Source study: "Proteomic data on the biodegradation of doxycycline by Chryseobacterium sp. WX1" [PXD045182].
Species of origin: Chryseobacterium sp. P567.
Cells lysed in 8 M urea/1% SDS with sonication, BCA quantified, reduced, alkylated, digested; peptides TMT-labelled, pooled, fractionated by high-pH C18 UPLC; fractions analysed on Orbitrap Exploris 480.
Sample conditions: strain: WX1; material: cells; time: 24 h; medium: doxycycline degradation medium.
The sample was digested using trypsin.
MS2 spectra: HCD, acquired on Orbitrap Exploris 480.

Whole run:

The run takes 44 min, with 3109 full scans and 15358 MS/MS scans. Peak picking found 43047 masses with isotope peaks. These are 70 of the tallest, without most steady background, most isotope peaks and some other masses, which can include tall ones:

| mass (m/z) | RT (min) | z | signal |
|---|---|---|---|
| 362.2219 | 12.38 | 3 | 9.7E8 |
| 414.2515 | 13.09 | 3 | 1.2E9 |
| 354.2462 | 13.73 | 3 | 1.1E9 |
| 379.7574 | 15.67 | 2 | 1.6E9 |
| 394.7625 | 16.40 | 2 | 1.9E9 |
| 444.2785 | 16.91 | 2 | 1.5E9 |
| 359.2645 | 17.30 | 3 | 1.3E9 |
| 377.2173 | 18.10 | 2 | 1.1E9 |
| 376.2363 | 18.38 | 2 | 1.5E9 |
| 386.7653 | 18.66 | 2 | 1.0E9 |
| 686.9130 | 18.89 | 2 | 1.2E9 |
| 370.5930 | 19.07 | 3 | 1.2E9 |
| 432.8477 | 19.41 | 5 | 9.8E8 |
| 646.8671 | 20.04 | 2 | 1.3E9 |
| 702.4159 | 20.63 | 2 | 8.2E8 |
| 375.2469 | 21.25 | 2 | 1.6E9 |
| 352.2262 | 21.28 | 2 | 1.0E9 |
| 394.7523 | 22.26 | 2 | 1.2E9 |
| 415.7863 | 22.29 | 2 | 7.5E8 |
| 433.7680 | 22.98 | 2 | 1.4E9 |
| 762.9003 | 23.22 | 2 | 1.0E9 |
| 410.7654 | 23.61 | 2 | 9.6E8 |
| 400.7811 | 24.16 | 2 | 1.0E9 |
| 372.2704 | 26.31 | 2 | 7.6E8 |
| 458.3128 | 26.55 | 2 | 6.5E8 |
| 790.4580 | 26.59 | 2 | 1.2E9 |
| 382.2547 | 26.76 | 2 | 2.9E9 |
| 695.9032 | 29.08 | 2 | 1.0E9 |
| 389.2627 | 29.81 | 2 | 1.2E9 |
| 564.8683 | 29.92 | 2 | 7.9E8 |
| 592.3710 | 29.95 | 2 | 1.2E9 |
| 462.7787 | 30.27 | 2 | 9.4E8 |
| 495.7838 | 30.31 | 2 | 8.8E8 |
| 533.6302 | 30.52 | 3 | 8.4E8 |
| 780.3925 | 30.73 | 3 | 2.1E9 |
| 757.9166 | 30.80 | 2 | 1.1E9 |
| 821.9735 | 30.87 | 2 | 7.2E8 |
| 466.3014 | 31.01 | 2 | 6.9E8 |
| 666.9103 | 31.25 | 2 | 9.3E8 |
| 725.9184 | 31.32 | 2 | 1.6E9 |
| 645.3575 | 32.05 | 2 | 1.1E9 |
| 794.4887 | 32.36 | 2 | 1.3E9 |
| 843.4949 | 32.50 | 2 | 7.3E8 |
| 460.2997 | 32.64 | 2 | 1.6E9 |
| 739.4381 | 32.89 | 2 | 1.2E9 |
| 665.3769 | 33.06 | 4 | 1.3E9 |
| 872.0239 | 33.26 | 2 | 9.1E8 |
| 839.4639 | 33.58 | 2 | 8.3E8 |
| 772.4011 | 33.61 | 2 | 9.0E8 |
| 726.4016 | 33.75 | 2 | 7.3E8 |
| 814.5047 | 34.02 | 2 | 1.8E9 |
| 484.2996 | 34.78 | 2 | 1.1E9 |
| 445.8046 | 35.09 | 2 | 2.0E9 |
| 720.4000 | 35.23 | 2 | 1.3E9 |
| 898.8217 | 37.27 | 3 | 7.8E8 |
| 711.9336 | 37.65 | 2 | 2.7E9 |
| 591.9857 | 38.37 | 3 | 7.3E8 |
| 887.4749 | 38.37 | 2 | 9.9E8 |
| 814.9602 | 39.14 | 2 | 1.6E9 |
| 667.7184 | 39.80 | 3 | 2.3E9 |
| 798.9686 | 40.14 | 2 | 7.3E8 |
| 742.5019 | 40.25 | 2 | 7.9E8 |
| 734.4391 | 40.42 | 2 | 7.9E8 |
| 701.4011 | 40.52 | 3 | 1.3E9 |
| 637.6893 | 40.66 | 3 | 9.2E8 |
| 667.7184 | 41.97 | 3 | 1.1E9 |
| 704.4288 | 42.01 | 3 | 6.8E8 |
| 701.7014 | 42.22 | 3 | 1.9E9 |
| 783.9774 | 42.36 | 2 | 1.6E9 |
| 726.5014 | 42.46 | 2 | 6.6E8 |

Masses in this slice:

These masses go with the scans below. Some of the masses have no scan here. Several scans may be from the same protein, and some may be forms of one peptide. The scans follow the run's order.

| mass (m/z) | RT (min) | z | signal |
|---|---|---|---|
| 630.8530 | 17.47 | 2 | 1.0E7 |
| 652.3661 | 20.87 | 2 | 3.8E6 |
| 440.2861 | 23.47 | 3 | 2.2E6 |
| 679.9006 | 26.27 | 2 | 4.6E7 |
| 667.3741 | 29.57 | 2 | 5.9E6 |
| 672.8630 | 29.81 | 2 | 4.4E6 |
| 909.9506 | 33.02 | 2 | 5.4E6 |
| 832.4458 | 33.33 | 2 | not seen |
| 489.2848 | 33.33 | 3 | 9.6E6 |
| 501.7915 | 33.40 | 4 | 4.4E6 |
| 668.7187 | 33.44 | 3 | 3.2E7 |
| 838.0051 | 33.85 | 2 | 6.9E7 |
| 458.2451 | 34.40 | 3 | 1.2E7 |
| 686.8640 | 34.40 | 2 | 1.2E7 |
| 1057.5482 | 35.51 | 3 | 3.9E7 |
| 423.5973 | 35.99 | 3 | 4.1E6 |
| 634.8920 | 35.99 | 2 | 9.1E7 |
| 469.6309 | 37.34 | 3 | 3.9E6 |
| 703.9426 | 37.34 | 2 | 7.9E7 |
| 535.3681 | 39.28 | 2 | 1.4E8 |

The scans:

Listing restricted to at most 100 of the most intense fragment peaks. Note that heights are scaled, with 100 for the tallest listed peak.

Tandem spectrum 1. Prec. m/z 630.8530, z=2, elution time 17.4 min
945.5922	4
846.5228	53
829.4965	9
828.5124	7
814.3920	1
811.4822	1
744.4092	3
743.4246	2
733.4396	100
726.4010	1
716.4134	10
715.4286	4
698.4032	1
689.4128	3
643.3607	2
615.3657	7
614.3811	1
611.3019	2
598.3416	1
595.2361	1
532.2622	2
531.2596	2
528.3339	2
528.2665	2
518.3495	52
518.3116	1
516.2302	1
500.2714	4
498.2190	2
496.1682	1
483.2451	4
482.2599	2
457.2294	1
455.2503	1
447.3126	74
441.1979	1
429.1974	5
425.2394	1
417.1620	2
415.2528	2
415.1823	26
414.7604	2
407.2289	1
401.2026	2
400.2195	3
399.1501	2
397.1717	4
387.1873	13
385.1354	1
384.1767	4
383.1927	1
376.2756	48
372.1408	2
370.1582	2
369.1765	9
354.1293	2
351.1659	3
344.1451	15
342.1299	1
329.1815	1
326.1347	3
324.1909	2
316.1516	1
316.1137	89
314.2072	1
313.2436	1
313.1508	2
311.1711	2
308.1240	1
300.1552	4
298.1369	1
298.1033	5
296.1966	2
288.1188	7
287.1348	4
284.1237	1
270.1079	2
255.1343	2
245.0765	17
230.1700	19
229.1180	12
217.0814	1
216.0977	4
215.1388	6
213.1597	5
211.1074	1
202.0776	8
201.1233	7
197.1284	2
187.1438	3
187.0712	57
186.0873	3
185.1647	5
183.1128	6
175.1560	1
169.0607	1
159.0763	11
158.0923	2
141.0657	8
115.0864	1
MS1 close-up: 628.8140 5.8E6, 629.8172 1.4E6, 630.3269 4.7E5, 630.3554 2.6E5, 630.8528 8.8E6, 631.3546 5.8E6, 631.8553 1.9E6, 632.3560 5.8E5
Labelled peaks:
| m/z | ion |
|---|---|
| 376.2756 | y(1) +K[TMT6plex] |
| 447.3126 | y(2) +A |
| 518.3495 | y(3) +A |
| 733.4396 | y(5) +TN |
| 846.5228 | y(6) +L |
| 945.5922 | y(7) +V |
| 187.0712 | b(2) +AD |
| 316.1137 | b(3) +E |
| 415.1823 | b(4) +V |
| 528.2665 | b(5) +L |
| 814.3920 | b(8) +TNA |
| 614.3811 | y(4)-H2O |
| 615.3657 | y(4)-NH3 |
| 715.4286 | y(5)-H2O |
| 716.4134 | y(5)-NH3 |
| 828.5124 | y(6)-H2O |
| 829.4965 | y(6)-NH3 |
| 414.7604 | y(6)-H2O^2 |
| 415.2528 | y(6)-NH3^2 |
| 169.0607 | b(2)-H2O |
| 298.1033 | b(3)-H2O |
| 397.1717 | b(4)-H2O |
| 611.3019 | b(6)-H2O |
| 159.0763 | a(2) |
| 288.1188 | a(3) |
| 387.1873 | a(4) |
| 500.2714 | a(5) |
| 158.0923 | int(NA-CO) |
| 185.1647 | int(VL-CO) |
| 186.0873 | int(NA) |
| 187.1438 | int(LT-CO) |
| 197.1284 | int(LT-H2O) |
| 201.1233 | int(EV-CO) |
| 211.1074 | int(EV-H2O) |
| 213.1597 | int(VL) |
| 215.1388 | int(LT) |
| 216.0977 | int(TN) |
| 217.0814 | int(DE-CO) |
| 229.1180 | int(EV) |
| 245.0765 | int(DE) |
| 287.1348 | int(TNA) |
| 296.1966 | int(VLT-H2O) |
| 311.1711 | int(LTN-H2O) |
| 314.2072 | int(VLT) |
| 326.1347 | int(DEV-H2O) |
| 329.1815 | int(LTN) |
| 344.1451 | int(DEV) |
| 400.2195 | int(LTNA) |
| 457.2294 | int(DEVL) |
| 230.1700 | tag ion |
Plausible peptides:
#1 ADEVLTNAAK[TMT6plex] - 0.99
Source protein: Cell division protein FtsZ (ftsZ, A0A411DSA1, Chryseobacterium indologenes)

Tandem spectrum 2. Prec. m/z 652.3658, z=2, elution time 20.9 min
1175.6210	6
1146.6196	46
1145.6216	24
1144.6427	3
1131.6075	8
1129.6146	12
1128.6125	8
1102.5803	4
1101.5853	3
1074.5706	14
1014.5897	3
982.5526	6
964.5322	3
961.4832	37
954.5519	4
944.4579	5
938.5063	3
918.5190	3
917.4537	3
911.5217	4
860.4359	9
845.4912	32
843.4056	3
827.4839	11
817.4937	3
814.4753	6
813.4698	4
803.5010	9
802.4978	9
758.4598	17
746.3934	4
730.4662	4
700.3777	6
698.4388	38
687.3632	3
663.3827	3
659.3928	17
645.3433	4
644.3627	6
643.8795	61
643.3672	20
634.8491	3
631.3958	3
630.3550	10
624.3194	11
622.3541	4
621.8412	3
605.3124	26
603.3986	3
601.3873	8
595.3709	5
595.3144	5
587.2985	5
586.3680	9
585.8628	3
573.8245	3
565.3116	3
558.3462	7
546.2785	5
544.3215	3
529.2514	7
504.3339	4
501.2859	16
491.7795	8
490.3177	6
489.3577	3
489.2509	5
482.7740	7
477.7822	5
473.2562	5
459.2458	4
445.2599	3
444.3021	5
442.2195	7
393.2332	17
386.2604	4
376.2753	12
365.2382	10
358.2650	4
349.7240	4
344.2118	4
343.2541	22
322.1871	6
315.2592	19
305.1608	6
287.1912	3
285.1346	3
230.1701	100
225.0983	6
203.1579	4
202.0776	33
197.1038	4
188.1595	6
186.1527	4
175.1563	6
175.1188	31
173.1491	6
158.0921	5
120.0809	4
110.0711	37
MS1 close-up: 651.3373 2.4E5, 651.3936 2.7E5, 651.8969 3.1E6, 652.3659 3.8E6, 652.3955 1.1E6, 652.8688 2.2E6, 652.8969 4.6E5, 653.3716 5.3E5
Labelled peaks:
| m/z | ion |
|---|---|
| 175.1188 | y(1) +R |
| 322.1871 | y(2) +F |
| 459.2458 | y(3) +H |
| 546.2785 | y(4) +S |
| 645.3433 | y(5) +V |
| 746.3934 | y(6) +T |
| 860.4359 | y(7) +N |
| 961.4832 | y(8) +T |
| 343.2541 | b(1) +[TMT6plex]-I |
| 444.3021 | b(2) +T |
| 558.3462 | b(3) +N |
| 659.3928 | b(4) +T |
| 758.4598 | b(5) +V |
| 845.4912 | b(6) +S |
| 982.5526 | b(7) +H |
| 491.7795 | b(7)^2 |
| 1129.6146 | b(8) +F |
| 565.3116 | b(8)^2 |
| 158.0921 | y(1)-NH3 |
| 305.1608 | y(2)-NH3 |
| 442.2195 | y(3)-NH3 |
| 529.2514 | y(4)-NH3 |
| 843.4056 | y(7)-NH3 |
| 944.4579 | y(8)-NH3 |
| 827.4839 | b(6)-H2O |
| 964.5322 | b(7)-H2O |
| 482.7740 | b(7)-H2O^2 |
| 315.2592 | a(1) |
| 631.3958 | a(4) |
| 730.4662 | a(5) |
| 817.4937 | a(6) |
| 954.5519 | a(7) |
| 643.3672 | precursor-H2O^2 |
| 110.0711 | Imm-H |
| 120.0809 | Imm-F |
| 230.1701 | tag ion |
Plausible peptides:
#1 [TMT6plex]-ITNTVSHFR - 0.90
Source protein: DUF72 domain-containing protein (EG352_10510, A0AAD1DVR9, Chryseobacterium indologenes)

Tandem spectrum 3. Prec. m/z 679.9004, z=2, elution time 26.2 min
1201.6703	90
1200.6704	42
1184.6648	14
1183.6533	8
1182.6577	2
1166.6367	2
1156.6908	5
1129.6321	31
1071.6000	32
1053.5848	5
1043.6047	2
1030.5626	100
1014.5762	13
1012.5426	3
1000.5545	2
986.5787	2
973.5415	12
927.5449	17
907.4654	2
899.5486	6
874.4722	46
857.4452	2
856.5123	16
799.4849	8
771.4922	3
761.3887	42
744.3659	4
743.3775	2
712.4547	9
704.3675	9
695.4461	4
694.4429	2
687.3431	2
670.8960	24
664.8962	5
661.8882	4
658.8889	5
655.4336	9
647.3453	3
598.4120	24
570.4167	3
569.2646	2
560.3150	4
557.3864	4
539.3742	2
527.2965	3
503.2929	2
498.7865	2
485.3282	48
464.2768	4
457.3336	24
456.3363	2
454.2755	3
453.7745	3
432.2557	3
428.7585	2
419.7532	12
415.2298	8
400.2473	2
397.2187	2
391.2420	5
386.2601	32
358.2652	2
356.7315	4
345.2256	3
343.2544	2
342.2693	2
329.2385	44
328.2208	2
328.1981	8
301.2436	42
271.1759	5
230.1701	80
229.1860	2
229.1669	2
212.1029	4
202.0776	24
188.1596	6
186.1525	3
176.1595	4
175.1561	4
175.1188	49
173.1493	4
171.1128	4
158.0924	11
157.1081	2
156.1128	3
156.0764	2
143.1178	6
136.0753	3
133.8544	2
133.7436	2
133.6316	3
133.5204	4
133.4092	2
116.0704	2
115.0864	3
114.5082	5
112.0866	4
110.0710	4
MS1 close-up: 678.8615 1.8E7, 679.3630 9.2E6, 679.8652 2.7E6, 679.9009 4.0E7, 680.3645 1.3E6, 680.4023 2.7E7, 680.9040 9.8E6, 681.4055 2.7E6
Labelled peaks:
| m/z | ion |
|---|---|
| 175.1188 | y(1) +R |
| 345.2256 | y(3) +GI |
| 432.2557 | y(4) +S |
| 503.2929 | y(5) +A |
| 560.3150 | y(6) +G |
| 647.3453 | y(7) +S |
| 704.3675 | y(8) +G |
| 761.3887 | y(9) +G |
| 874.4722 | y(10) +L |
| 973.5415 | y(11) +V |
| 1030.5626 | y(12) +G |
| 329.2385 | b(1) +[TMT6plex]-V |
| 386.2601 | b(2) +G |
| 485.3282 | b(3) +V |
| 598.4120 | b(4) +L |
| 655.4336 | b(5) +G |
| 712.4547 | b(6) +G |
| 799.4849 | b(7) +S |
| 856.5123 | b(8) +G |
| 927.5449 | b(9) +A |
| 1014.5762 | b(10) +S |
| 1071.6000 | b(11) +G |
| 157.1081 | y(1)-H2O |
| 158.0924 | y(1)-NH3 |
| 271.1759 | y(2)-NH3 |
| 328.1981 | y(3)-NH3 |
| 415.2298 | y(4)-NH3 |
| 687.3431 | y(8)-NH3 |
| 743.3775 | y(9)-H2O |
| 744.3659 | y(9)-NH3 |
| 857.4452 | y(10)-NH3 |
| 694.4429 | b(6)-H2O |
| 1053.5848 | b(11)-H2O |
| 301.2436 | a(1) |
| 358.2652 | a(2) |
| 457.3336 | a(3) |
| 570.4167 | a(4) |
| 771.4922 | a(7) |
| 899.5486 | a(9) |
| 986.5787 | a(10) |
| 1043.6047 | a(11) |
| 670.8960 | precursor-H2O^2 |
| 143.1178 | int(LG-CO) |
| 171.1128 | int(LG) |
| 112.0866 | Imm-R-NH3 |
| 230.1701 | tag ion |
Plausible peptides:
#1 [TMT6plex]-VGVLGGSGASGIR - 0.99
Source protein: GTP cyclohydrolase 1 type 2 homolog (EG352_21945, A0AAD1DXF2, Chryseobacterium indologenes)

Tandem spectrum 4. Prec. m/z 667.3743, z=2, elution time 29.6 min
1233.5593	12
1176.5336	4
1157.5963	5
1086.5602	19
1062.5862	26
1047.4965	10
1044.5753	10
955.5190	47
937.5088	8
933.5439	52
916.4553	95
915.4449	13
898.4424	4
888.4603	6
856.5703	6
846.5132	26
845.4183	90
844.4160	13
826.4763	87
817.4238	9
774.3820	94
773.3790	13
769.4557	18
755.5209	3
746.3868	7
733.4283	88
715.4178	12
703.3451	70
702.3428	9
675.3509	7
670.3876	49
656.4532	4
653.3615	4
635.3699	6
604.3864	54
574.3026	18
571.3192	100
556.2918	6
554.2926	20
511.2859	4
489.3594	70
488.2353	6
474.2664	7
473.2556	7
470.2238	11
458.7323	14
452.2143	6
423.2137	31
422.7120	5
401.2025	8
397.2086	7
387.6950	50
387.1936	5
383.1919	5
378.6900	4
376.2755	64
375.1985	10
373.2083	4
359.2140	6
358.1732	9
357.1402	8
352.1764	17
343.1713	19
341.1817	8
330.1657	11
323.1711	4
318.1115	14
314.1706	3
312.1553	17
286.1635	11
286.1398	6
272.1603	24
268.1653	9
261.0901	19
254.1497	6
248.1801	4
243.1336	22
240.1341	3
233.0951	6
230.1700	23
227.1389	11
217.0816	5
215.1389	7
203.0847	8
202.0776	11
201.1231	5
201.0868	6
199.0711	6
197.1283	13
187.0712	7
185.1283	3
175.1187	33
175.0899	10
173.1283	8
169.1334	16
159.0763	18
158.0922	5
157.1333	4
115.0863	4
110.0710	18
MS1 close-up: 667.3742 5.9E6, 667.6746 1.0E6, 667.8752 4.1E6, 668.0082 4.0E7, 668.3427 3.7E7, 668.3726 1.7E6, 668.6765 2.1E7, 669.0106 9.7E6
Labelled peaks:
| m/z | ion |
|---|---|
| 376.2755 | y(1) +K[TMT6plex] |
| 489.3594 | y(2) +I |
| 604.3864 | y(3) +D |
| 733.4283 | y(4) +E |
| 846.5132 | y(5) +I |
| 933.5439 | y(6) +S |
| 1062.5862 | y(7) +E |
| 159.0763 | b(2) +SA |
| 272.1603 | b(3) +I |
| 401.2025 | b(4) +E |
| 488.2353 | b(5) +S |
| 715.4178 | y(4)-H2O |
| 1044.5753 | y(7)-H2O |
| 254.1497 | b(3)-H2O |
| 383.1919 | b(4)-H2O |
| 470.2238 | b(5)-H2O |
| 373.2083 | a(4) |
| 312.1553 | int(IES-H2O) |
| 314.1706 | int(AIE) |
| 330.1657 | int(IES) |
| 230.1700 | tag ion |
Plausible peptides:
#1 SAIESIEDIK[TMT6plex] - 0.99
Source protein: Cell division protein FtsZ (ftsZ, A0A411DSA1, Chryseobacterium indologenes)

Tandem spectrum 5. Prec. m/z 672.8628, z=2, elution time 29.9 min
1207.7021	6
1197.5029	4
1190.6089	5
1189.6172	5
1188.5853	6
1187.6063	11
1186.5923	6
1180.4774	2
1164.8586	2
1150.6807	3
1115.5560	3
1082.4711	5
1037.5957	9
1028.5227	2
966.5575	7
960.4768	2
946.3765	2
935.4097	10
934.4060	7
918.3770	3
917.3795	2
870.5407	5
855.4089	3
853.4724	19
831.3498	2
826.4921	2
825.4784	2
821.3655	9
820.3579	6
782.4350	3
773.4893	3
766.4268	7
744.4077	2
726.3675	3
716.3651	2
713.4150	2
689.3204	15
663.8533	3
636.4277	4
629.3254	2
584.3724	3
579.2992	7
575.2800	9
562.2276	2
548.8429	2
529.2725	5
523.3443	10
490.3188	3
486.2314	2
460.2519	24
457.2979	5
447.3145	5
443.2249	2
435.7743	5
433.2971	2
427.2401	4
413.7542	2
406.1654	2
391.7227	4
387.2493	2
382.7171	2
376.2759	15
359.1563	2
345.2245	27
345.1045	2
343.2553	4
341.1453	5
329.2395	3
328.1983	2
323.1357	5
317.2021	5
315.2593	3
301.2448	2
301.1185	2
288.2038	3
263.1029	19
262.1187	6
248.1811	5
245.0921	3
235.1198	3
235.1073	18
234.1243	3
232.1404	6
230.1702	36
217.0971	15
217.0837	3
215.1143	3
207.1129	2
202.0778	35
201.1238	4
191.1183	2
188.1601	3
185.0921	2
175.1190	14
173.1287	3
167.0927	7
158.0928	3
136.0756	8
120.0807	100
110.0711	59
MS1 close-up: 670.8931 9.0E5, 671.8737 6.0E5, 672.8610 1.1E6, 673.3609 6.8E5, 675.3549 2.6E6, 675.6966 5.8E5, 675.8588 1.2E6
Labelled peaks:
| m/z | ion |
|---|---|
| 376.2759 | y(1) +K[TMT6plex] |
| 490.3188 | y(2) +N |
| 766.4268 | y(4) +FE |
| 1028.5227 | y(6) +FD |
| 317.2021 | b(1) +[TMT6plex]-S |
| 579.2992 | b(3) +FD |
| 726.3675 | b(4) +F |
| 855.4089 | b(5) +E |
| 663.8533 | precursor-H2O^2 |
| 120.0807 | Imm-F |
| 230.1702 | tag ion |
Plausible peptides:
#1 [TMT6plex]-SFDFENK[TMT6plex] - 0.40
#2 none of these - 0.60
Source protein: Cell division protein FtsZ (ftsZ, A0A411DSA1, Chryseobacterium indologenes), if the peptide is right

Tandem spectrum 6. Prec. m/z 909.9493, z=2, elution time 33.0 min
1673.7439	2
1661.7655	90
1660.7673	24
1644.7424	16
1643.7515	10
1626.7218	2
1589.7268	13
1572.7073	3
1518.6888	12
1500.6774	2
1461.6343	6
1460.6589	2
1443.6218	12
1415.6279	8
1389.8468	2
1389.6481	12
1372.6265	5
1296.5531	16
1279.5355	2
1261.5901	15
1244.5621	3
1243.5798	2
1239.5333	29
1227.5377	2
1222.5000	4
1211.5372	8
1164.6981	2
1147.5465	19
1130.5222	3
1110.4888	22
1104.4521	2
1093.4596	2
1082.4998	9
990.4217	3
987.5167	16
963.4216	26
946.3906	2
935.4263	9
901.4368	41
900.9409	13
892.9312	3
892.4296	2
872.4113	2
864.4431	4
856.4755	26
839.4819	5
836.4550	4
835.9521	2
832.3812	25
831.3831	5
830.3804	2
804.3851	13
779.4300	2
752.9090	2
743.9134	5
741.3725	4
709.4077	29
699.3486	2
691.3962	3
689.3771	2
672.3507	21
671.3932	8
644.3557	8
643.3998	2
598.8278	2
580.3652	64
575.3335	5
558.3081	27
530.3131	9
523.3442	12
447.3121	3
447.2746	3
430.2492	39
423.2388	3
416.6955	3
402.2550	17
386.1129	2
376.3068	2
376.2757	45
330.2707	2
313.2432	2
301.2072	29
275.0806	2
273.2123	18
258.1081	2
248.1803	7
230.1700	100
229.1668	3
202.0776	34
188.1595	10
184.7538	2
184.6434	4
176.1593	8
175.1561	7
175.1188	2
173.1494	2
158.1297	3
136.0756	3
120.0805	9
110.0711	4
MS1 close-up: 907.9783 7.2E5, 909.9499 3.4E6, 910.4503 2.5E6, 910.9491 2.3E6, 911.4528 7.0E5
Labelled peaks:
| m/z | ion |
|---|---|
| 376.2757 | y(1) +K[TMT6plex] |
| 523.3442 | y(2) +F |
| 580.3652 | y(3) +G |
| 709.4077 | y(4) +E |
| 856.4755 | y(5) +F |
| 987.5167 | y(6) +M |
| 1147.5465 | y(7) +C[Carbamidomethyl] |
| 1261.5901 | y(8) +N |
| 1389.6481 | y(9) +Q |
| 1518.6888 | y(10) +E |
| 301.2072 | b(1) +[TMT6plex]-A |
| 430.2492 | b(2) +E |
| 558.3081 | b(3) +Q |
| 672.3507 | b(4) +N |
| 832.3812 | b(5) +C[Carbamidomethyl] |
| 963.4216 | b(6) +M |
| 1110.4888 | b(7) +F |
| 1239.5333 | b(8) +E |
| 1296.5531 | b(9) +G |
| 1443.6218 | b(10) +F |
| 691.3962 | y(4)-H2O |
| 1130.5222 | y(7)-NH3 |
| 1243.5798 | y(8)-H2O |
| 1244.5621 | y(8)-NH3 |
| 1372.6265 | y(9)-NH3 |
| 1500.6774 | y(10)-H2O |
| 946.3906 | b(6)-NH3 |
| 1093.4596 | b(7)-NH3 |
| 1222.5000 | b(8)-NH3 |
| 1279.5355 | b(9)-NH3 |
| 273.2123 | a(1) |
| 402.2550 | a(2) |
| 530.3131 | a(3) |
| 644.3557 | a(4) |
| 804.3851 | a(5) |
| 935.4263 | a(6) |
| 1082.4998 | a(7) |
| 1211.5372 | a(8) |
| 1415.6279 | a(10) |
| 900.9409 | precursor-H2O^2 |
| 901.4368 | precursor-NH3^2 |
| 258.1081 | int(EQ) |
| 275.0806 | int(NC[Carbamidomethyl]) |
| 120.0805 | Imm-F |
| 230.1700 | tag ion |
Plausible peptides:
#1 [TMT6plex]-AEQNC[Carbamidomethyl]MFEGFK[TMT6plex] - 0.99
Source protein: Uncharacterized protein (EU348_07950, A0A411DL69, Chryseobacterium indologenes)

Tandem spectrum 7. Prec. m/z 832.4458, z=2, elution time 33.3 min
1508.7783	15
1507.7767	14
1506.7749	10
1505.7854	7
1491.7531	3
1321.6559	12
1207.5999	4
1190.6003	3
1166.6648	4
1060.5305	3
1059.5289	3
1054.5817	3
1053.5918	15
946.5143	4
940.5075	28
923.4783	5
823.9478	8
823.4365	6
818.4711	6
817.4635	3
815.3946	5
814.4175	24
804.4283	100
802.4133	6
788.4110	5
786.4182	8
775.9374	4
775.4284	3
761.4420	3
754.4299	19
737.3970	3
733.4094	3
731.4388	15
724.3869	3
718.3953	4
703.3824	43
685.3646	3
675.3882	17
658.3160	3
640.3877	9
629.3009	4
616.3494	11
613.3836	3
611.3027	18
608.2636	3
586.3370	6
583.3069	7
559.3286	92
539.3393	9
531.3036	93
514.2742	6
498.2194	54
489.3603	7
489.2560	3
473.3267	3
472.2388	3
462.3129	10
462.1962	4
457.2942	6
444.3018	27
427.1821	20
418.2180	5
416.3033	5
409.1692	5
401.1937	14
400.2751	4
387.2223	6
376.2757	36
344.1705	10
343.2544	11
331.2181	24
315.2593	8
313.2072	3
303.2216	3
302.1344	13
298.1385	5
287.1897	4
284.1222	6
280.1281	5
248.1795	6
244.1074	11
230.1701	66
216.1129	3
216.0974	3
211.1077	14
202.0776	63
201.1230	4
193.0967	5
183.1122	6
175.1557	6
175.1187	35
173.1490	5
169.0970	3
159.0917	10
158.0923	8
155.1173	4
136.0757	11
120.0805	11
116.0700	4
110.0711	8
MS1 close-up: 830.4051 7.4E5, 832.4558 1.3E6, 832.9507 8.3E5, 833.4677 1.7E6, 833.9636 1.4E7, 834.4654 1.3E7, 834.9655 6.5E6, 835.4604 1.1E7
Labelled peaks:
| m/z | ion |
|---|---|
| 175.1187 | y(1) +R |
| 1060.5305 | y(10) |
| 1207.5999 | y(11) +F |
| 1321.6559 | y(12) +N |
| 343.2544 | b(1) +[TMT6plex]-L |
| 457.2942 | b(2) +N |
| 718.3953 | b(5) +FGG |
| 817.4635 | b(6) +V |
| 946.5143 | b(7) +E |
| 1190.6003 | b(9) +EN[Deamidated] |
| 158.0923 | y(1)-NH3 |
| 315.2593 | a(1) |
| 823.4365 | precursor-H2O^2 |
| 823.9478 | precursor-NH3^2 |
| 120.0805 | Imm-F |
| 230.1701 | tag ion |
Plausible peptides:
#1 [TMT6plex]-LNFGGVEEN[Deamidated]VVTR - 0.55
#2 none of these - 0.45
Source protein: Ketol-acid reductoisomerase (ilvC, A0A1Z3VXM9, Chryseobacterium indologenes), if the peptide is right

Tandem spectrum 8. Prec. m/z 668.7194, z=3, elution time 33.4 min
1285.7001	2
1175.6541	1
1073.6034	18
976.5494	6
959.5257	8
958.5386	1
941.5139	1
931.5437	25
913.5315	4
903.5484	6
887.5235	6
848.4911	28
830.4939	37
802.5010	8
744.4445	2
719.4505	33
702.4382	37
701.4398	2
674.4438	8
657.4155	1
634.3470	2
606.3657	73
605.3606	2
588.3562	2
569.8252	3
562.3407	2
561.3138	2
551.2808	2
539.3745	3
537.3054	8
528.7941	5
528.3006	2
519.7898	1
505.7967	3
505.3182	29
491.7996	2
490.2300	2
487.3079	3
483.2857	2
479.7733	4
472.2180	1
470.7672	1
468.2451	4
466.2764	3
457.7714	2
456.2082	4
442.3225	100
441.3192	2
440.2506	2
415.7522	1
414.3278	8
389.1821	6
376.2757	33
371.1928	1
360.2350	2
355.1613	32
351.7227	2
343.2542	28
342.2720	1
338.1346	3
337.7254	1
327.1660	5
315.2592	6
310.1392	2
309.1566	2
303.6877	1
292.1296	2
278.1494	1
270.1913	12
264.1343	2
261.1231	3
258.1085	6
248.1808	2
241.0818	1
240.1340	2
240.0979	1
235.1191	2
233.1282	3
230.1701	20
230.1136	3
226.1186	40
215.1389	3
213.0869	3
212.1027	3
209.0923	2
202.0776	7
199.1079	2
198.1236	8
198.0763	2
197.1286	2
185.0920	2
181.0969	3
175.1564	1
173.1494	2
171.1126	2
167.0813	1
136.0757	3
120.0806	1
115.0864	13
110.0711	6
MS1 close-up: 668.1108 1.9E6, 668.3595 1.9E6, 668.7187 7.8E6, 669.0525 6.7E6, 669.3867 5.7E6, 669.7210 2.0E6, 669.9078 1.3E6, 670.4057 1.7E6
Labelled peaks:
| m/z | ion |
|---|---|
| 376.2757 | y(1) +K[TMT6plex] |
| 505.3182 | y(2) +E |
| 606.3657 | y(3) +T |
| 303.6877 | y(3)^2 |
| 719.4505 | y(4) +I |
| 848.4911 | y(5) +E |
| 976.5494 | y(6) +Q |
| 1073.6034 | y(7) +P |
| 537.3054 | y(7)^2 |
| 343.2542 | b(1) +[TMT6plex]-L |
| 442.3225 | b(2) +V |
| 539.3745 | b(3) +P |
| 702.4382 | b(4) +Y |
| 830.4939 | b(5) +Q |
| 931.5437 | b(6) +T |
| 1285.7001 | b(9) +PQE |
| 487.3079 | y(2)-H2O |
| 588.3562 | y(3)-H2O |
| 701.4398 | y(4)-H2O |
| 958.5386 | y(6)-H2O |
| 959.5257 | y(6)-NH3 |
| 479.7733 | y(6)-H2O^2 |
| 528.3006 | y(7)-H2O^2 |
| 528.7941 | y(7)-NH3^2 |
| 913.5315 | b(6)-H2O |
| 315.2592 | a(1) |
| 414.3278 | a(2) |
| 674.4438 | a(4) |
| 802.5010 | a(5) |
| 903.5484 | a(6) |
| 171.1126 | int(TP-CO) |
| 181.0969 | int(TP-H2O) |
| 197.1286 | int(VP) |
| 198.1236 | int(PQ-CO) |
| 199.1079 | int(TP) |
| 212.1027 | int(QT-H2O) |
| 215.1389 | int(IT) |
| 226.1186 | int(PQ) |
| 230.1136 | int(QT) |
| 233.1282 | int(PY-CO) |
| 240.0979 | int(QE-H2O) |
| 258.1085 | int(QE) |
| 261.1231 | int(PY) |
| 264.1343 | int(YQ-CO) |
| 292.1296 | int(YQ) |
| 309.1566 | int(QTP-H2O) |
| 327.1660 | int(QTP) |
| 355.1613 | int(PQE) |
| 371.1928 | int(QEI) |
| 389.1821 | int(PYQ) |
| 456.2082 | int(TPQE) |
| 468.2451 | int(PQEI) |
| 490.2300 | int(PYQT) |
| 136.0757 | Imm-Y |
| 230.1701 | tag ion |
Plausible peptides:
#1 [TMT6plex]-LVPYQTPQEITEK[TMT6plex] - 0.99
Source protein: Dipeptidase (EU348_02590, A0A411DI90, Chryseobacterium indologenes)

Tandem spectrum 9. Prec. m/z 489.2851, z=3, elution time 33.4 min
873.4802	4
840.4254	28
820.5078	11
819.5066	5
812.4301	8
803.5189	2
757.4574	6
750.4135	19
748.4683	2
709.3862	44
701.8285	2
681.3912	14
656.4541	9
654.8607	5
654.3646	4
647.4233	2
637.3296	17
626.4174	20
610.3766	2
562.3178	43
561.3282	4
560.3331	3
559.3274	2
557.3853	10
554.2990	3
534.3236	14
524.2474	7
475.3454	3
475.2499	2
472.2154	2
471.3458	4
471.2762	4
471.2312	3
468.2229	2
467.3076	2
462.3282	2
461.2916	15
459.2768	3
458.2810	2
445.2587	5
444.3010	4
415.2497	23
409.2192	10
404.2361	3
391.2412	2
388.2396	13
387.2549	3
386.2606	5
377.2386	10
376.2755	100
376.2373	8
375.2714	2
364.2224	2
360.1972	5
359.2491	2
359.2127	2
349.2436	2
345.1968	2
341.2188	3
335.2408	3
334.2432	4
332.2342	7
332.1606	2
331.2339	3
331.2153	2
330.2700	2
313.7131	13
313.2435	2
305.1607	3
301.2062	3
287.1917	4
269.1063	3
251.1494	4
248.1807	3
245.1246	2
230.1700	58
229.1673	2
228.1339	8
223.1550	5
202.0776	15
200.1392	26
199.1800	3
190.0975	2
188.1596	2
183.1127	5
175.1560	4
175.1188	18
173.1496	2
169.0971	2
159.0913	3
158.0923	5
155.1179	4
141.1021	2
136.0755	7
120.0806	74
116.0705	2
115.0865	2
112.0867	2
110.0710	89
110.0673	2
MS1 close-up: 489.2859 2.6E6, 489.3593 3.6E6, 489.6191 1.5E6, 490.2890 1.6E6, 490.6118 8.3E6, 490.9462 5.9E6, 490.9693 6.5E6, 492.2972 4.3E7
Labelled peaks:
| m/z | ion |
|---|---|
| 376.2755 | y(1) +K[TMT6plex] |
| 626.4174 | y(3) +HL |
| 313.7131 | y(3)^2 |
| 757.4574 | y(4) +M |
| 287.1917 | b(1) +[TMT6plex]-G |
| 415.2497 | b(2) +Q |
| 562.3178 | b(3) +F |
| 709.3862 | b(4) +F |
| 840.4254 | b(5) +M |
| 359.2491 | y(1)-NH3 |
| 471.3458 | y(2)-H2O |
| 387.2549 | a(2) |
| 534.3236 | a(3) |
| 681.3912 | a(4) |
| 812.4301 | a(5) |
| 223.1550 | int(HL-CO) |
| 251.1494 | int(HL) |
| 269.1063 | int(MH) |
| 110.0710 | Imm-H |
| 120.0806 | Imm-F |
| 230.1700 | tag ion |
Plausible peptides:
#1 [TMT6plex]-GQFFMHLK[TMT6plex] - 0.95
Source protein: Dipeptidase (EU348_02590, A0A411DI90, Chryseobacterium indologenes)

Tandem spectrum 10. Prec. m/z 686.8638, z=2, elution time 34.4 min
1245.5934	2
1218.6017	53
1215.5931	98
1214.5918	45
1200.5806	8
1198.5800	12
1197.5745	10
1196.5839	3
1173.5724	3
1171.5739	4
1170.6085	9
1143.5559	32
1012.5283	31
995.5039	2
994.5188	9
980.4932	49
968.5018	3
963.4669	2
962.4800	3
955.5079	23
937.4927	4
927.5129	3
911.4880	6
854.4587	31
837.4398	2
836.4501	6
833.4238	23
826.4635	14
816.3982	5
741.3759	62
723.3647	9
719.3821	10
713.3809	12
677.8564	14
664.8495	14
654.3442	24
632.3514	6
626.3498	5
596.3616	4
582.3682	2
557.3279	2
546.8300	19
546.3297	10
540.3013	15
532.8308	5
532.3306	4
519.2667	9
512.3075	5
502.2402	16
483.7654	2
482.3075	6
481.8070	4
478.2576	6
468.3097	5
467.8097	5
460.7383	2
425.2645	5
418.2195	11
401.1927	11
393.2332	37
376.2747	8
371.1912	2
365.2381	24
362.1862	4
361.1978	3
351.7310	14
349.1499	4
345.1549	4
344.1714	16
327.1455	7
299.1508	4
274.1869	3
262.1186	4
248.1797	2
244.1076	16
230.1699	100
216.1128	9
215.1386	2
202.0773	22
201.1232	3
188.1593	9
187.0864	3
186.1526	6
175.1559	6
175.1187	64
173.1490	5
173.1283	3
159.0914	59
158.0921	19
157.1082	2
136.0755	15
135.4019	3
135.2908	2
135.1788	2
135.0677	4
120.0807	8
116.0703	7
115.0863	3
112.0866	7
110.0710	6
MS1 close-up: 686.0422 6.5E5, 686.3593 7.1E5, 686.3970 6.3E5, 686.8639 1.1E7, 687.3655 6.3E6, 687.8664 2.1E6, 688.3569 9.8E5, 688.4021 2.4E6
Labelled peaks:
| m/z | ion |
|---|---|
| 175.1187 | y(1) +R |
| 361.1978 | y(2) +W |
| 418.2195 | y(3) +G |
| 519.2667 | y(4) +T |
| 632.3514 | y(5) +I |
| 719.3821 | y(6) +S |
| 833.4238 | y(7) +N |
| 980.4932 | y(8) +F |
| 393.2332 | b(1) +[TMT6plex]-Y |
| 540.3013 | b(2) +F |
| 654.3442 | b(3) +N |
| 741.3759 | b(4) +S |
| 854.4587 | b(5) +I |
| 955.5079 | b(6) +T |
| 1012.5283 | b(7) +G |
| 157.1082 | y(1)-H2O |
| 158.0921 | y(1)-NH3 |
| 344.1714 | y(2)-NH3 |
| 401.1927 | y(3)-NH3 |
| 502.2402 | y(4)-NH3 |
| 816.3982 | y(7)-NH3 |
| 962.4800 | y(8)-H2O |
| 963.4669 | y(8)-NH3 |
| 723.3647 | b(4)-H2O |
| 836.4501 | b(5)-H2O |
| 837.4398 | b(5)-NH3 |
| 937.4927 | b(6)-H2O |
| 994.5188 | b(7)-H2O |
| 995.5039 | b(7)-NH3 |
| 365.2381 | a(1) |
| 512.3075 | a(2) |
| 626.3498 | a(3) |
| 713.3809 | a(4) |
| 826.4635 | a(5) |
| 927.5129 | a(6) |
| 677.8564 | precursor-H2O^2 |
| 173.1283 | int(SI-CO) |
| 201.1232 | int(SI) |
| 215.1386 | int(IT) |
| 216.1128 | int(GW-CO) |
| 244.1076 | int(GW) |
| 262.1186 | int(FN) |
| 327.1455 | int(TGW-H2O) |
| 345.1549 | int(TGW) |
| 349.1499 | int(FNS) |
| 112.0866 | Imm-R-NH3 |
| 120.0807 | Imm-F |
| 136.0755 | Imm-Y |
| 159.0914 | Imm-W |
| 230.1699 | tag ion |
Plausible peptides:
#1 [TMT6plex]-YFNSITGWR - 0.99
Source protein: DUF3127 domain-containing protein (EG352_14685, A0AAD0YTX8, Chryseobacterium indologenes)

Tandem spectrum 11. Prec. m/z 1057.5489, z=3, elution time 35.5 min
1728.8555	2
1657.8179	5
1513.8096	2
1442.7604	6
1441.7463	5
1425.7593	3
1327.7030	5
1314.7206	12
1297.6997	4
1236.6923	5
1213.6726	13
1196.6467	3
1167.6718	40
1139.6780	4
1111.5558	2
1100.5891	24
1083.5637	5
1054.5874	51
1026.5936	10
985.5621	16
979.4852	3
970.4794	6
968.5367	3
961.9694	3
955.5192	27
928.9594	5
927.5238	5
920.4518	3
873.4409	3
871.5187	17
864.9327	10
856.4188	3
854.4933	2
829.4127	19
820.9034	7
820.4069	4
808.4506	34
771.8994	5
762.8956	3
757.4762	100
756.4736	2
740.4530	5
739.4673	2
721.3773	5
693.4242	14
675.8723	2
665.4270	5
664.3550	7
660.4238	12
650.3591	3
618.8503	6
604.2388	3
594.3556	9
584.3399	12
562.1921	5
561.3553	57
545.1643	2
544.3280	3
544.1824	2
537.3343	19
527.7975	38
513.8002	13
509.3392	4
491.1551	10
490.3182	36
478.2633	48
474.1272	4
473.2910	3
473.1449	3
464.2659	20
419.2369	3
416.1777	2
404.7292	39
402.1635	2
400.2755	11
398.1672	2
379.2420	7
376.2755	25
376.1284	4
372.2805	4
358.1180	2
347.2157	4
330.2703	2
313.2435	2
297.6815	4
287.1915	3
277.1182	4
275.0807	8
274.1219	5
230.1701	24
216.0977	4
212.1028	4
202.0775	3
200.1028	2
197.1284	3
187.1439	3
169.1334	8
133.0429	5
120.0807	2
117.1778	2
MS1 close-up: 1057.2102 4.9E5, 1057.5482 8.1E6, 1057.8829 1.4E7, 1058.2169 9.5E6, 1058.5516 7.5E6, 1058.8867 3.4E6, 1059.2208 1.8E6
Labelled peaks:
| m/z | ion |
|---|---|
| 376.2755 | y(1) +K[TMT6plex] |
| 490.3182 | y(2) +N |
| 561.3553 | y(3) +A |
| 660.4238 | y(4) +V |
| 757.4762 | y(5) +P |
| 379.2420 | y(5)^2 |
| 871.5187 | y(6) +N |
| 985.5621 | y(7) +N |
| 1100.5891 | y(8) +D |
| 1213.6726 | y(9) +L |
| 1314.7206 | y(10) +T |
| 1513.8096 | y(12) +AQ |
| 287.1915 | b(1) +[TMT6plex]-G |
| 400.2755 | b(2) +I |
| 537.3343 | b(3) +H |
| 594.3556 | b(4) +G |
| 297.6815 | b(4)^2 |
| 693.4242 | b(5) +V |
| 347.2157 | b(5)^2 |
| 808.4506 | b(6) +D |
| 404.7292 | b(6)^2 |
| 955.5192 | b(7) +F |
| 478.2633 | b(7)^2 |
| 1054.5874 | b(8) +V |
| 527.7975 | b(8)^2 |
| 1167.6718 | b(9) +I |
| 584.3399 | b(9)^2 |
| 1327.7030 | b(10) +C[Carbamidomethyl] |
| 664.3550 | b(10)^2 |
| 1441.7463 | b(11) +N |
| 721.3773 | b(11)^2 |
| 771.8994 | b(12)^2 +T |
| 1657.8179 | b(13) +D |
| 829.4127 | b(13)^2 |
| 1728.8555 | b(14) +A |
| 864.9327 | b(14)^2 |
| 928.9594 | b(15)^2 +Q |
| 979.4852 | b(16)^2 +T |
| 473.2910 | y(2)-NH3 |
| 544.3280 | y(3)-NH3 |
| 740.4530 | y(5)-NH3 |
| 854.4933 | y(6)-NH3 |
| 968.5367 | y(7)-NH3 |
| 1083.5637 | y(8)-NH3 |
| 1196.6467 | y(9)-NH3 |
| 1297.6997 | y(10)-NH3 |
| 1425.7593 | y(11)-NH3 |
| 762.8956 | b(12)-H2O^2 |
| 820.4069 | b(13)-H2O^2 |
| 820.9034 | b(13)-NH3^2 |
| 856.4188 | b(14)-NH3^2 |
| 920.4518 | b(15)-NH3^2 |
| 970.4794 | b(16)-H2O^2 |
| 372.2805 | a(2) |
| 509.3392 | a(3) |
| 665.4270 | a(5) |
| 927.5238 | a(7) |
| 1026.5936 | a(8) |
| 1139.6780 | a(9) |
| 169.1334 | int(PV-CO) |
| 197.1284 | int(PV) |
| 200.1028 | int(AQ) |
| 212.1028 | int(NP) |
| 216.0977 | int(NT) |
| 274.1219 | int(IC[Carbamidomethyl]) |
| 275.0807 | int(C[Carbamidomethyl]N) |
| 358.1180 | int(C[Carbamidomethyl]NT-H2O) |
| 376.1284 | int(C[Carbamidomethyl]NT) |
| 402.1635 | int(NTDA) |
| 416.1777 | int(TDAQ) |
| 491.1551 | int(C[Carbamidomethyl]NTD) |
| 120.0807 | Imm-F |
| 133.0429 | Imm-C(cam) |
| 230.1701 | tag ion |
| 1442.7604 | b(11) M+1 |
Plausible peptides:
#1 [TMT6plex]-GIHGVDFVIC[Carbamidomethyl]NTDAQTLDNNPVANK[TMT6plex] - 0.99
Source protein: Cell division protein FtsZ (ftsZ, A0A411DSA1, Chryseobacterium indologenes)

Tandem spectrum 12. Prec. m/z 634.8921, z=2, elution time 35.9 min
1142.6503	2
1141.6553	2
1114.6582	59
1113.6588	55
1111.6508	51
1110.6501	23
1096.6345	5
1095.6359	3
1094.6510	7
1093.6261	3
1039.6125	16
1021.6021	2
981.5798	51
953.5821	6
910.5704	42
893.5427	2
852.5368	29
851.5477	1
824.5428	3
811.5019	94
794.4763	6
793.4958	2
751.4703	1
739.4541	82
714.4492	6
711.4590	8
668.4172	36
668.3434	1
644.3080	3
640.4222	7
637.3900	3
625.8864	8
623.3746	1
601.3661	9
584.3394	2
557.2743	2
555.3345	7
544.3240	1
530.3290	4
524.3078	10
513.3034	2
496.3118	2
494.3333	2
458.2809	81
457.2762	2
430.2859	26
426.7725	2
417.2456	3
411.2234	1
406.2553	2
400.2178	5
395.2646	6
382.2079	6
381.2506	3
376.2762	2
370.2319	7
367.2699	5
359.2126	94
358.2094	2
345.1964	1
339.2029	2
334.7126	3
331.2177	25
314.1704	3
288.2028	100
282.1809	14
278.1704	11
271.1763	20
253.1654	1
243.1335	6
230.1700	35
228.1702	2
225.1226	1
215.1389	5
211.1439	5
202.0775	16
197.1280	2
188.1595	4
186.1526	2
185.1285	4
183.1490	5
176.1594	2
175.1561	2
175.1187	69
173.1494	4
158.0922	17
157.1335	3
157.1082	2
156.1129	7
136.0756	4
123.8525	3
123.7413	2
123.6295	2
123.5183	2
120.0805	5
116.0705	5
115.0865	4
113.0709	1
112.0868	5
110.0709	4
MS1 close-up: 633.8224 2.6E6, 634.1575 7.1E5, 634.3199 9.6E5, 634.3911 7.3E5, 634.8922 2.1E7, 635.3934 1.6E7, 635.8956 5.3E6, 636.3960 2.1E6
Labelled peaks:
| m/z | ion |
|---|---|
| 175.1187 | y(1) +R |
| 288.2028 | y(2) +L |
| 417.2456 | y(3) +E |
| 530.3290 | y(4) +I |
| 601.3661 | y(5) +A |
| 714.4492 | y(6) +L |
| 811.5019 | y(7) +P |
| 406.2553 | y(7)^2 |
| 910.5704 | y(8) +V |
| 359.2126 | b(1) +[TMT6plex]-E |
| 458.2809 | b(2) +V |
| 555.3345 | b(3) +P |
| 668.4172 | b(4) +L |
| 739.4541 | b(5) +A |
| 852.5368 | b(6) +I |
| 981.5798 | b(7) +E |
| 157.1082 | y(1)-H2O |
| 158.0922 | y(1)-NH3 |
| 271.1763 | y(2)-NH3 |
| 400.2178 | y(3)-NH3 |
| 513.3034 | y(4)-NH3 |
| 584.3394 | y(5)-NH3 |
| 793.4958 | y(7)-H2O |
| 794.4763 | y(7)-NH3 |
| 893.5427 | y(8)-NH3 |
| 331.2177 | a(1) |
| 430.2859 | a(2) |
| 640.4222 | a(4) |
| 711.4590 | a(5) |
| 824.5428 | a(6) |
| 953.5821 | a(7) |
| 625.8864 | precursor-H2O^2 |
| 157.1335 | int(LA-CO) |
| 183.1490 | int(PL-CO) |
| 185.1285 | int(LA) |
| 197.1280 | int(VP) |
| 211.1439 | int(PL) |
| 215.1389 | int(IE-CO) |
| 225.1226 | int(IE-H2O) |
| 243.1335 | int(IE) |
| 282.1809 | int(PLA) |
| 314.1704 | int(AIE) |
| 381.2506 | int(VPLA) |
| 395.2646 | int(PLAI) |
| 524.3078 | int(PLAIE) |
| 637.3900 | int(PLAIEL) |
| 112.0868 | Imm-R-NH3 |
| 230.1700 | tag ion |
Plausible peptides:
#1 [TMT6plex]-EVPLAIELR - 0.99
Source protein: DUF72 domain-containing protein (EG352_10510, A0AAD1DVR9, Chryseobacterium indologenes)

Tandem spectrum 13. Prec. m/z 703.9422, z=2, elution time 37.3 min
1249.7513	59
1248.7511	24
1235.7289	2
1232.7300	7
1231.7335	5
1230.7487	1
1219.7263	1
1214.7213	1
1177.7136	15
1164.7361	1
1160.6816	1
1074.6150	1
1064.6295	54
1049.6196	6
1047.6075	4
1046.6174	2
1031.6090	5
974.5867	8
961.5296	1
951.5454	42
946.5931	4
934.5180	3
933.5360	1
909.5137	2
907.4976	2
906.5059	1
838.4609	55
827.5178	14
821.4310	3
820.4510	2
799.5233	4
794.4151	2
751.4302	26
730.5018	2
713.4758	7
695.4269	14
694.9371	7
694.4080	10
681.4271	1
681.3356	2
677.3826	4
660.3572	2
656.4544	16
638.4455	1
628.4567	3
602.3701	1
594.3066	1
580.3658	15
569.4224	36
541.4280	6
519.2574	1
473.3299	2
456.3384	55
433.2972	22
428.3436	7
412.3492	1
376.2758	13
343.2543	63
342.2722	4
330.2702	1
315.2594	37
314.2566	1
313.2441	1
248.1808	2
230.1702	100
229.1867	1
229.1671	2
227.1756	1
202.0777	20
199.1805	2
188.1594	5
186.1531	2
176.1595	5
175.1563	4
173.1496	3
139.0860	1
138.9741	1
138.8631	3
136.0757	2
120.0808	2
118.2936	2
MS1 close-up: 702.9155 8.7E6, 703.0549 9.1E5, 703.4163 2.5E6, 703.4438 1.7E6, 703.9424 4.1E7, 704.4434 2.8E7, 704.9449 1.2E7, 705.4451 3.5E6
Labelled peaks:
| m/z | ion |
|---|---|
| 376.2758 | y(1) +K[TMT6plex] |
| 433.2972 | y(2) +G |
| 580.3658 | y(3) +F |
| 694.4080 | y(4) +N |
| 751.4302 | y(5) +G |
| 838.4609 | y(6) +S |
| 951.5454 | y(7) +L |
| 1064.6295 | y(8) +L |
| 343.2543 | b(1) +[TMT6plex]-I |
| 456.3384 | b(2) +L |
| 569.4224 | b(3) +L |
| 656.4544 | b(4) +S |
| 713.4758 | b(5) +G |
| 827.5178 | b(6) +N |
| 974.5867 | b(7) +F |
| 1031.6090 | b(8) +G |
| 677.3826 | y(4)-NH3 |
| 820.4510 | y(6)-H2O |
| 821.4310 | y(6)-NH3 |
| 933.5360 | y(7)-H2O |
| 934.5180 | y(7)-NH3 |
| 1046.6174 | y(8)-H2O |
| 1047.6075 | y(8)-NH3 |
| 638.4455 | b(4)-H2O |
| 315.2594 | a(1) |
| 428.3436 | a(2) |
| 541.4280 | a(3) |
| 628.4567 | a(4) |
| 799.5233 | a(6) |
| 946.5931 | a(7) |
| 694.9371 | precursor-H2O^2 |
| 695.4269 | precursor-NH3^2 |
| 199.1805 | int(LL-CO) |
| 227.1756 | int(LL) |
| 120.0808 | Imm-F |
| 230.1702 | tag ion |
Plausible peptides:
#1 [TMT6plex]-ILLSGNFGK[TMT6plex] - 0.99
Source protein: tRNA (guanine-N(1)-)-methyltransferase (trmD, A0A411DKG8, Chryseobacterium indologenes)

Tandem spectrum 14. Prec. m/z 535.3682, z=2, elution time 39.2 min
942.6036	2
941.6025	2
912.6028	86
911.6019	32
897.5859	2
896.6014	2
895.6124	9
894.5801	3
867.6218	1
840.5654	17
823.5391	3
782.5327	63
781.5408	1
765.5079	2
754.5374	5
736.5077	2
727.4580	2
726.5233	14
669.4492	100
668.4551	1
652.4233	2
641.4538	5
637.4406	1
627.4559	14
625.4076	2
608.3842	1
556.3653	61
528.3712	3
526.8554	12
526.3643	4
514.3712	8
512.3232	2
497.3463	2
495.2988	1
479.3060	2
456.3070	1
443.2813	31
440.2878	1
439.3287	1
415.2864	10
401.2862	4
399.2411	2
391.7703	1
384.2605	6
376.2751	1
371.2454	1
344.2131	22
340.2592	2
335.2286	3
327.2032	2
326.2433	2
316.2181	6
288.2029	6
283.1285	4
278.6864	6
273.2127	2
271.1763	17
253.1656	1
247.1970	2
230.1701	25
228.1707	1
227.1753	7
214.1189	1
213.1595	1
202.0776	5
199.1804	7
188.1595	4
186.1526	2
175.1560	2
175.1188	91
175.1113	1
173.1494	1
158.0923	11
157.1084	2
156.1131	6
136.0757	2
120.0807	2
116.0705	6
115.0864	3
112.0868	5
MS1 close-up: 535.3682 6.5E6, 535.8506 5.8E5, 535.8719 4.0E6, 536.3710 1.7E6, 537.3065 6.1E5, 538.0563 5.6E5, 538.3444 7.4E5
Labelled peaks:
| m/z | ion |
|---|---|
| 175.1188 | y(1) +R |
| 288.2029 | y(2) +I |
| 401.2862 | y(3) +L |
| 514.3712 | y(4) +L |
| 627.4559 | y(5) +L |
| 726.5233 | y(6) +V |
| 344.2131 | b(1) +[TMT6plex]-N |
| 443.2813 | b(2) +V |
| 556.3653 | b(3) +L |
| 669.4492 | b(4) +L |
| 782.5327 | b(5) +L |
| 895.6124 | b(6) +I |
| 157.1084 | y(1)-H2O |
| 158.0923 | y(1)-NH3 |
| 271.1763 | y(2)-NH3 |
| 384.2605 | y(3)-NH3 |
| 497.3463 | y(4)-NH3 |
| 652.4233 | b(4)-NH3 |
| 765.5079 | b(5)-NH3 |
| 316.2181 | a(1) |
| 415.2864 | a(2) |
| 528.3712 | a(3) |
| 641.4538 | a(4) |
| 754.5374 | a(5) |
| 867.6218 | a(6) |
| 526.3643 | precursor-H2O^2 |
| 526.8554 | precursor-NH3^2 |
| 199.1804 | int(LL-CO) |
| 213.1595 | int(VL) |
| 227.1753 | int(LL) |
| 326.2433 | int(VLL) |
| 340.2592 | int(LLL) |
| 439.3287 | int(VLLL) |
| 112.0868 | Imm-R-NH3 |
| 230.1701 | tag ion |
Plausible peptides:
#1 [TMT6plex]-NVLLLIR - 0.99
Source protein: Cell division protein FtsZ (ftsZ, A0A411DSA1, Chryseobacterium indologenes)

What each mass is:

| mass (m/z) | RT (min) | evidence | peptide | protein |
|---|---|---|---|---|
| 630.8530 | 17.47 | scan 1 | ADEVLTNAAK[TMT6plex] | ftsZ |
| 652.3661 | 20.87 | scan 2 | [TMT6plex]-ITNTVSHFR | DUF72 domain-containing protein (A0AAD1DVR9) |
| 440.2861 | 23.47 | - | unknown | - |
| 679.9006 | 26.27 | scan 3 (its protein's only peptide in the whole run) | [TMT6plex]-VGVLGGSGASGIR | GTP cyclohydrolase 1 type 2 homolog (A0AAD1DXF2) (rests on one peptide) |
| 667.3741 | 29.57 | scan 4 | SAIESIEDIK[TMT6plex] | ftsZ |
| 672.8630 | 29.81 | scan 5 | [TMT6plex]-SFDFENK[TMT6plex] (only a guess) | ftsZ, if the peptide is right |
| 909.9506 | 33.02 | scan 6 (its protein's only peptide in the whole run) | [TMT6plex]-AEQNC[Carbamidomethyl]MFEGFK[TMT6plex] | Uncharacterized protein (A0A411DL69) (rests on one peptide) |
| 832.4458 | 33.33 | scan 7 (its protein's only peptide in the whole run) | [TMT6plex]-LNFGGVEEN[Deamidated]VVTR (uncertain) | ilvC, if the peptide is right (rests on one peptide) |
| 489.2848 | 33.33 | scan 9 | [TMT6plex]-GQFFMHLK[TMT6plex] | Dipeptidase (A0A411DI90) |
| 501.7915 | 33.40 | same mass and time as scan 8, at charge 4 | [TMT6plex]-LVPYQTPQEITEK[TMT6plex] | Dipeptidase (A0A411DI90) |
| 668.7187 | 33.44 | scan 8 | [TMT6plex]-LVPYQTPQEITEK[TMT6plex] | Dipeptidase (A0A411DI90) |
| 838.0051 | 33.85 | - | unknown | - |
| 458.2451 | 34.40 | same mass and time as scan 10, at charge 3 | [TMT6plex]-YFNSITGWR | DUF3127 domain-containing protein (A0AAD0YTX8) |
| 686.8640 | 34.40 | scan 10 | [TMT6plex]-YFNSITGWR | DUF3127 domain-containing protein (A0AAD0YTX8) |
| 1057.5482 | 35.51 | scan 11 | [TMT6plex]-GIHGVDFVIC[Carbamidomethyl]NTDAQTLDNNPVANK[TMT6plex] | ftsZ |
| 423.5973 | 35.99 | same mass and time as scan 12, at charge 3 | [TMT6plex]-EVPLAIELR | DUF72 domain-containing protein (A0AAD1DVR9) |
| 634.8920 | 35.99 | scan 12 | [TMT6plex]-EVPLAIELR | DUF72 domain-containing protein (A0AAD1DVR9) |
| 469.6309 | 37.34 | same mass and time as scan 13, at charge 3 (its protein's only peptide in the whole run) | [TMT6plex]-ILLSGNFGK[TMT6plex] | trmD (rests on one peptide) |
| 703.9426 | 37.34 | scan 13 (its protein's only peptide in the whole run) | [TMT6plex]-ILLSGNFGK[TMT6plex] | trmD (rests on one peptide) |
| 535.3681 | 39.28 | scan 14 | [TMT6plex]-NVLLLIR | ftsZ |

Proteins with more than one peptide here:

- Scans 1, 4, 11 and 14: 4 peptides of Cell division protein FtsZ (ftsZ, A0A411DSA1, Chryseobacterium indologenes). These scans cover residues 41-65, 88-97, 193-202 and 267-273 of its 637 residues. Scan 5 may belong here too.
- Scans 2 and 12: 2 peptides of DUF72 domain-containing protein (EG352_10510, A0AAD1DVR9, Chryseobacterium indologenes). These scans cover residues 103-111 and 163-171 of its 296 residues.
- Scans 8 and 9: 2 peptides of Dipeptidase (EU348_02590, A0A411DI90, Chryseobacterium indologenes). These scans cover residues 128-135 and 334-346 of its 459 residues.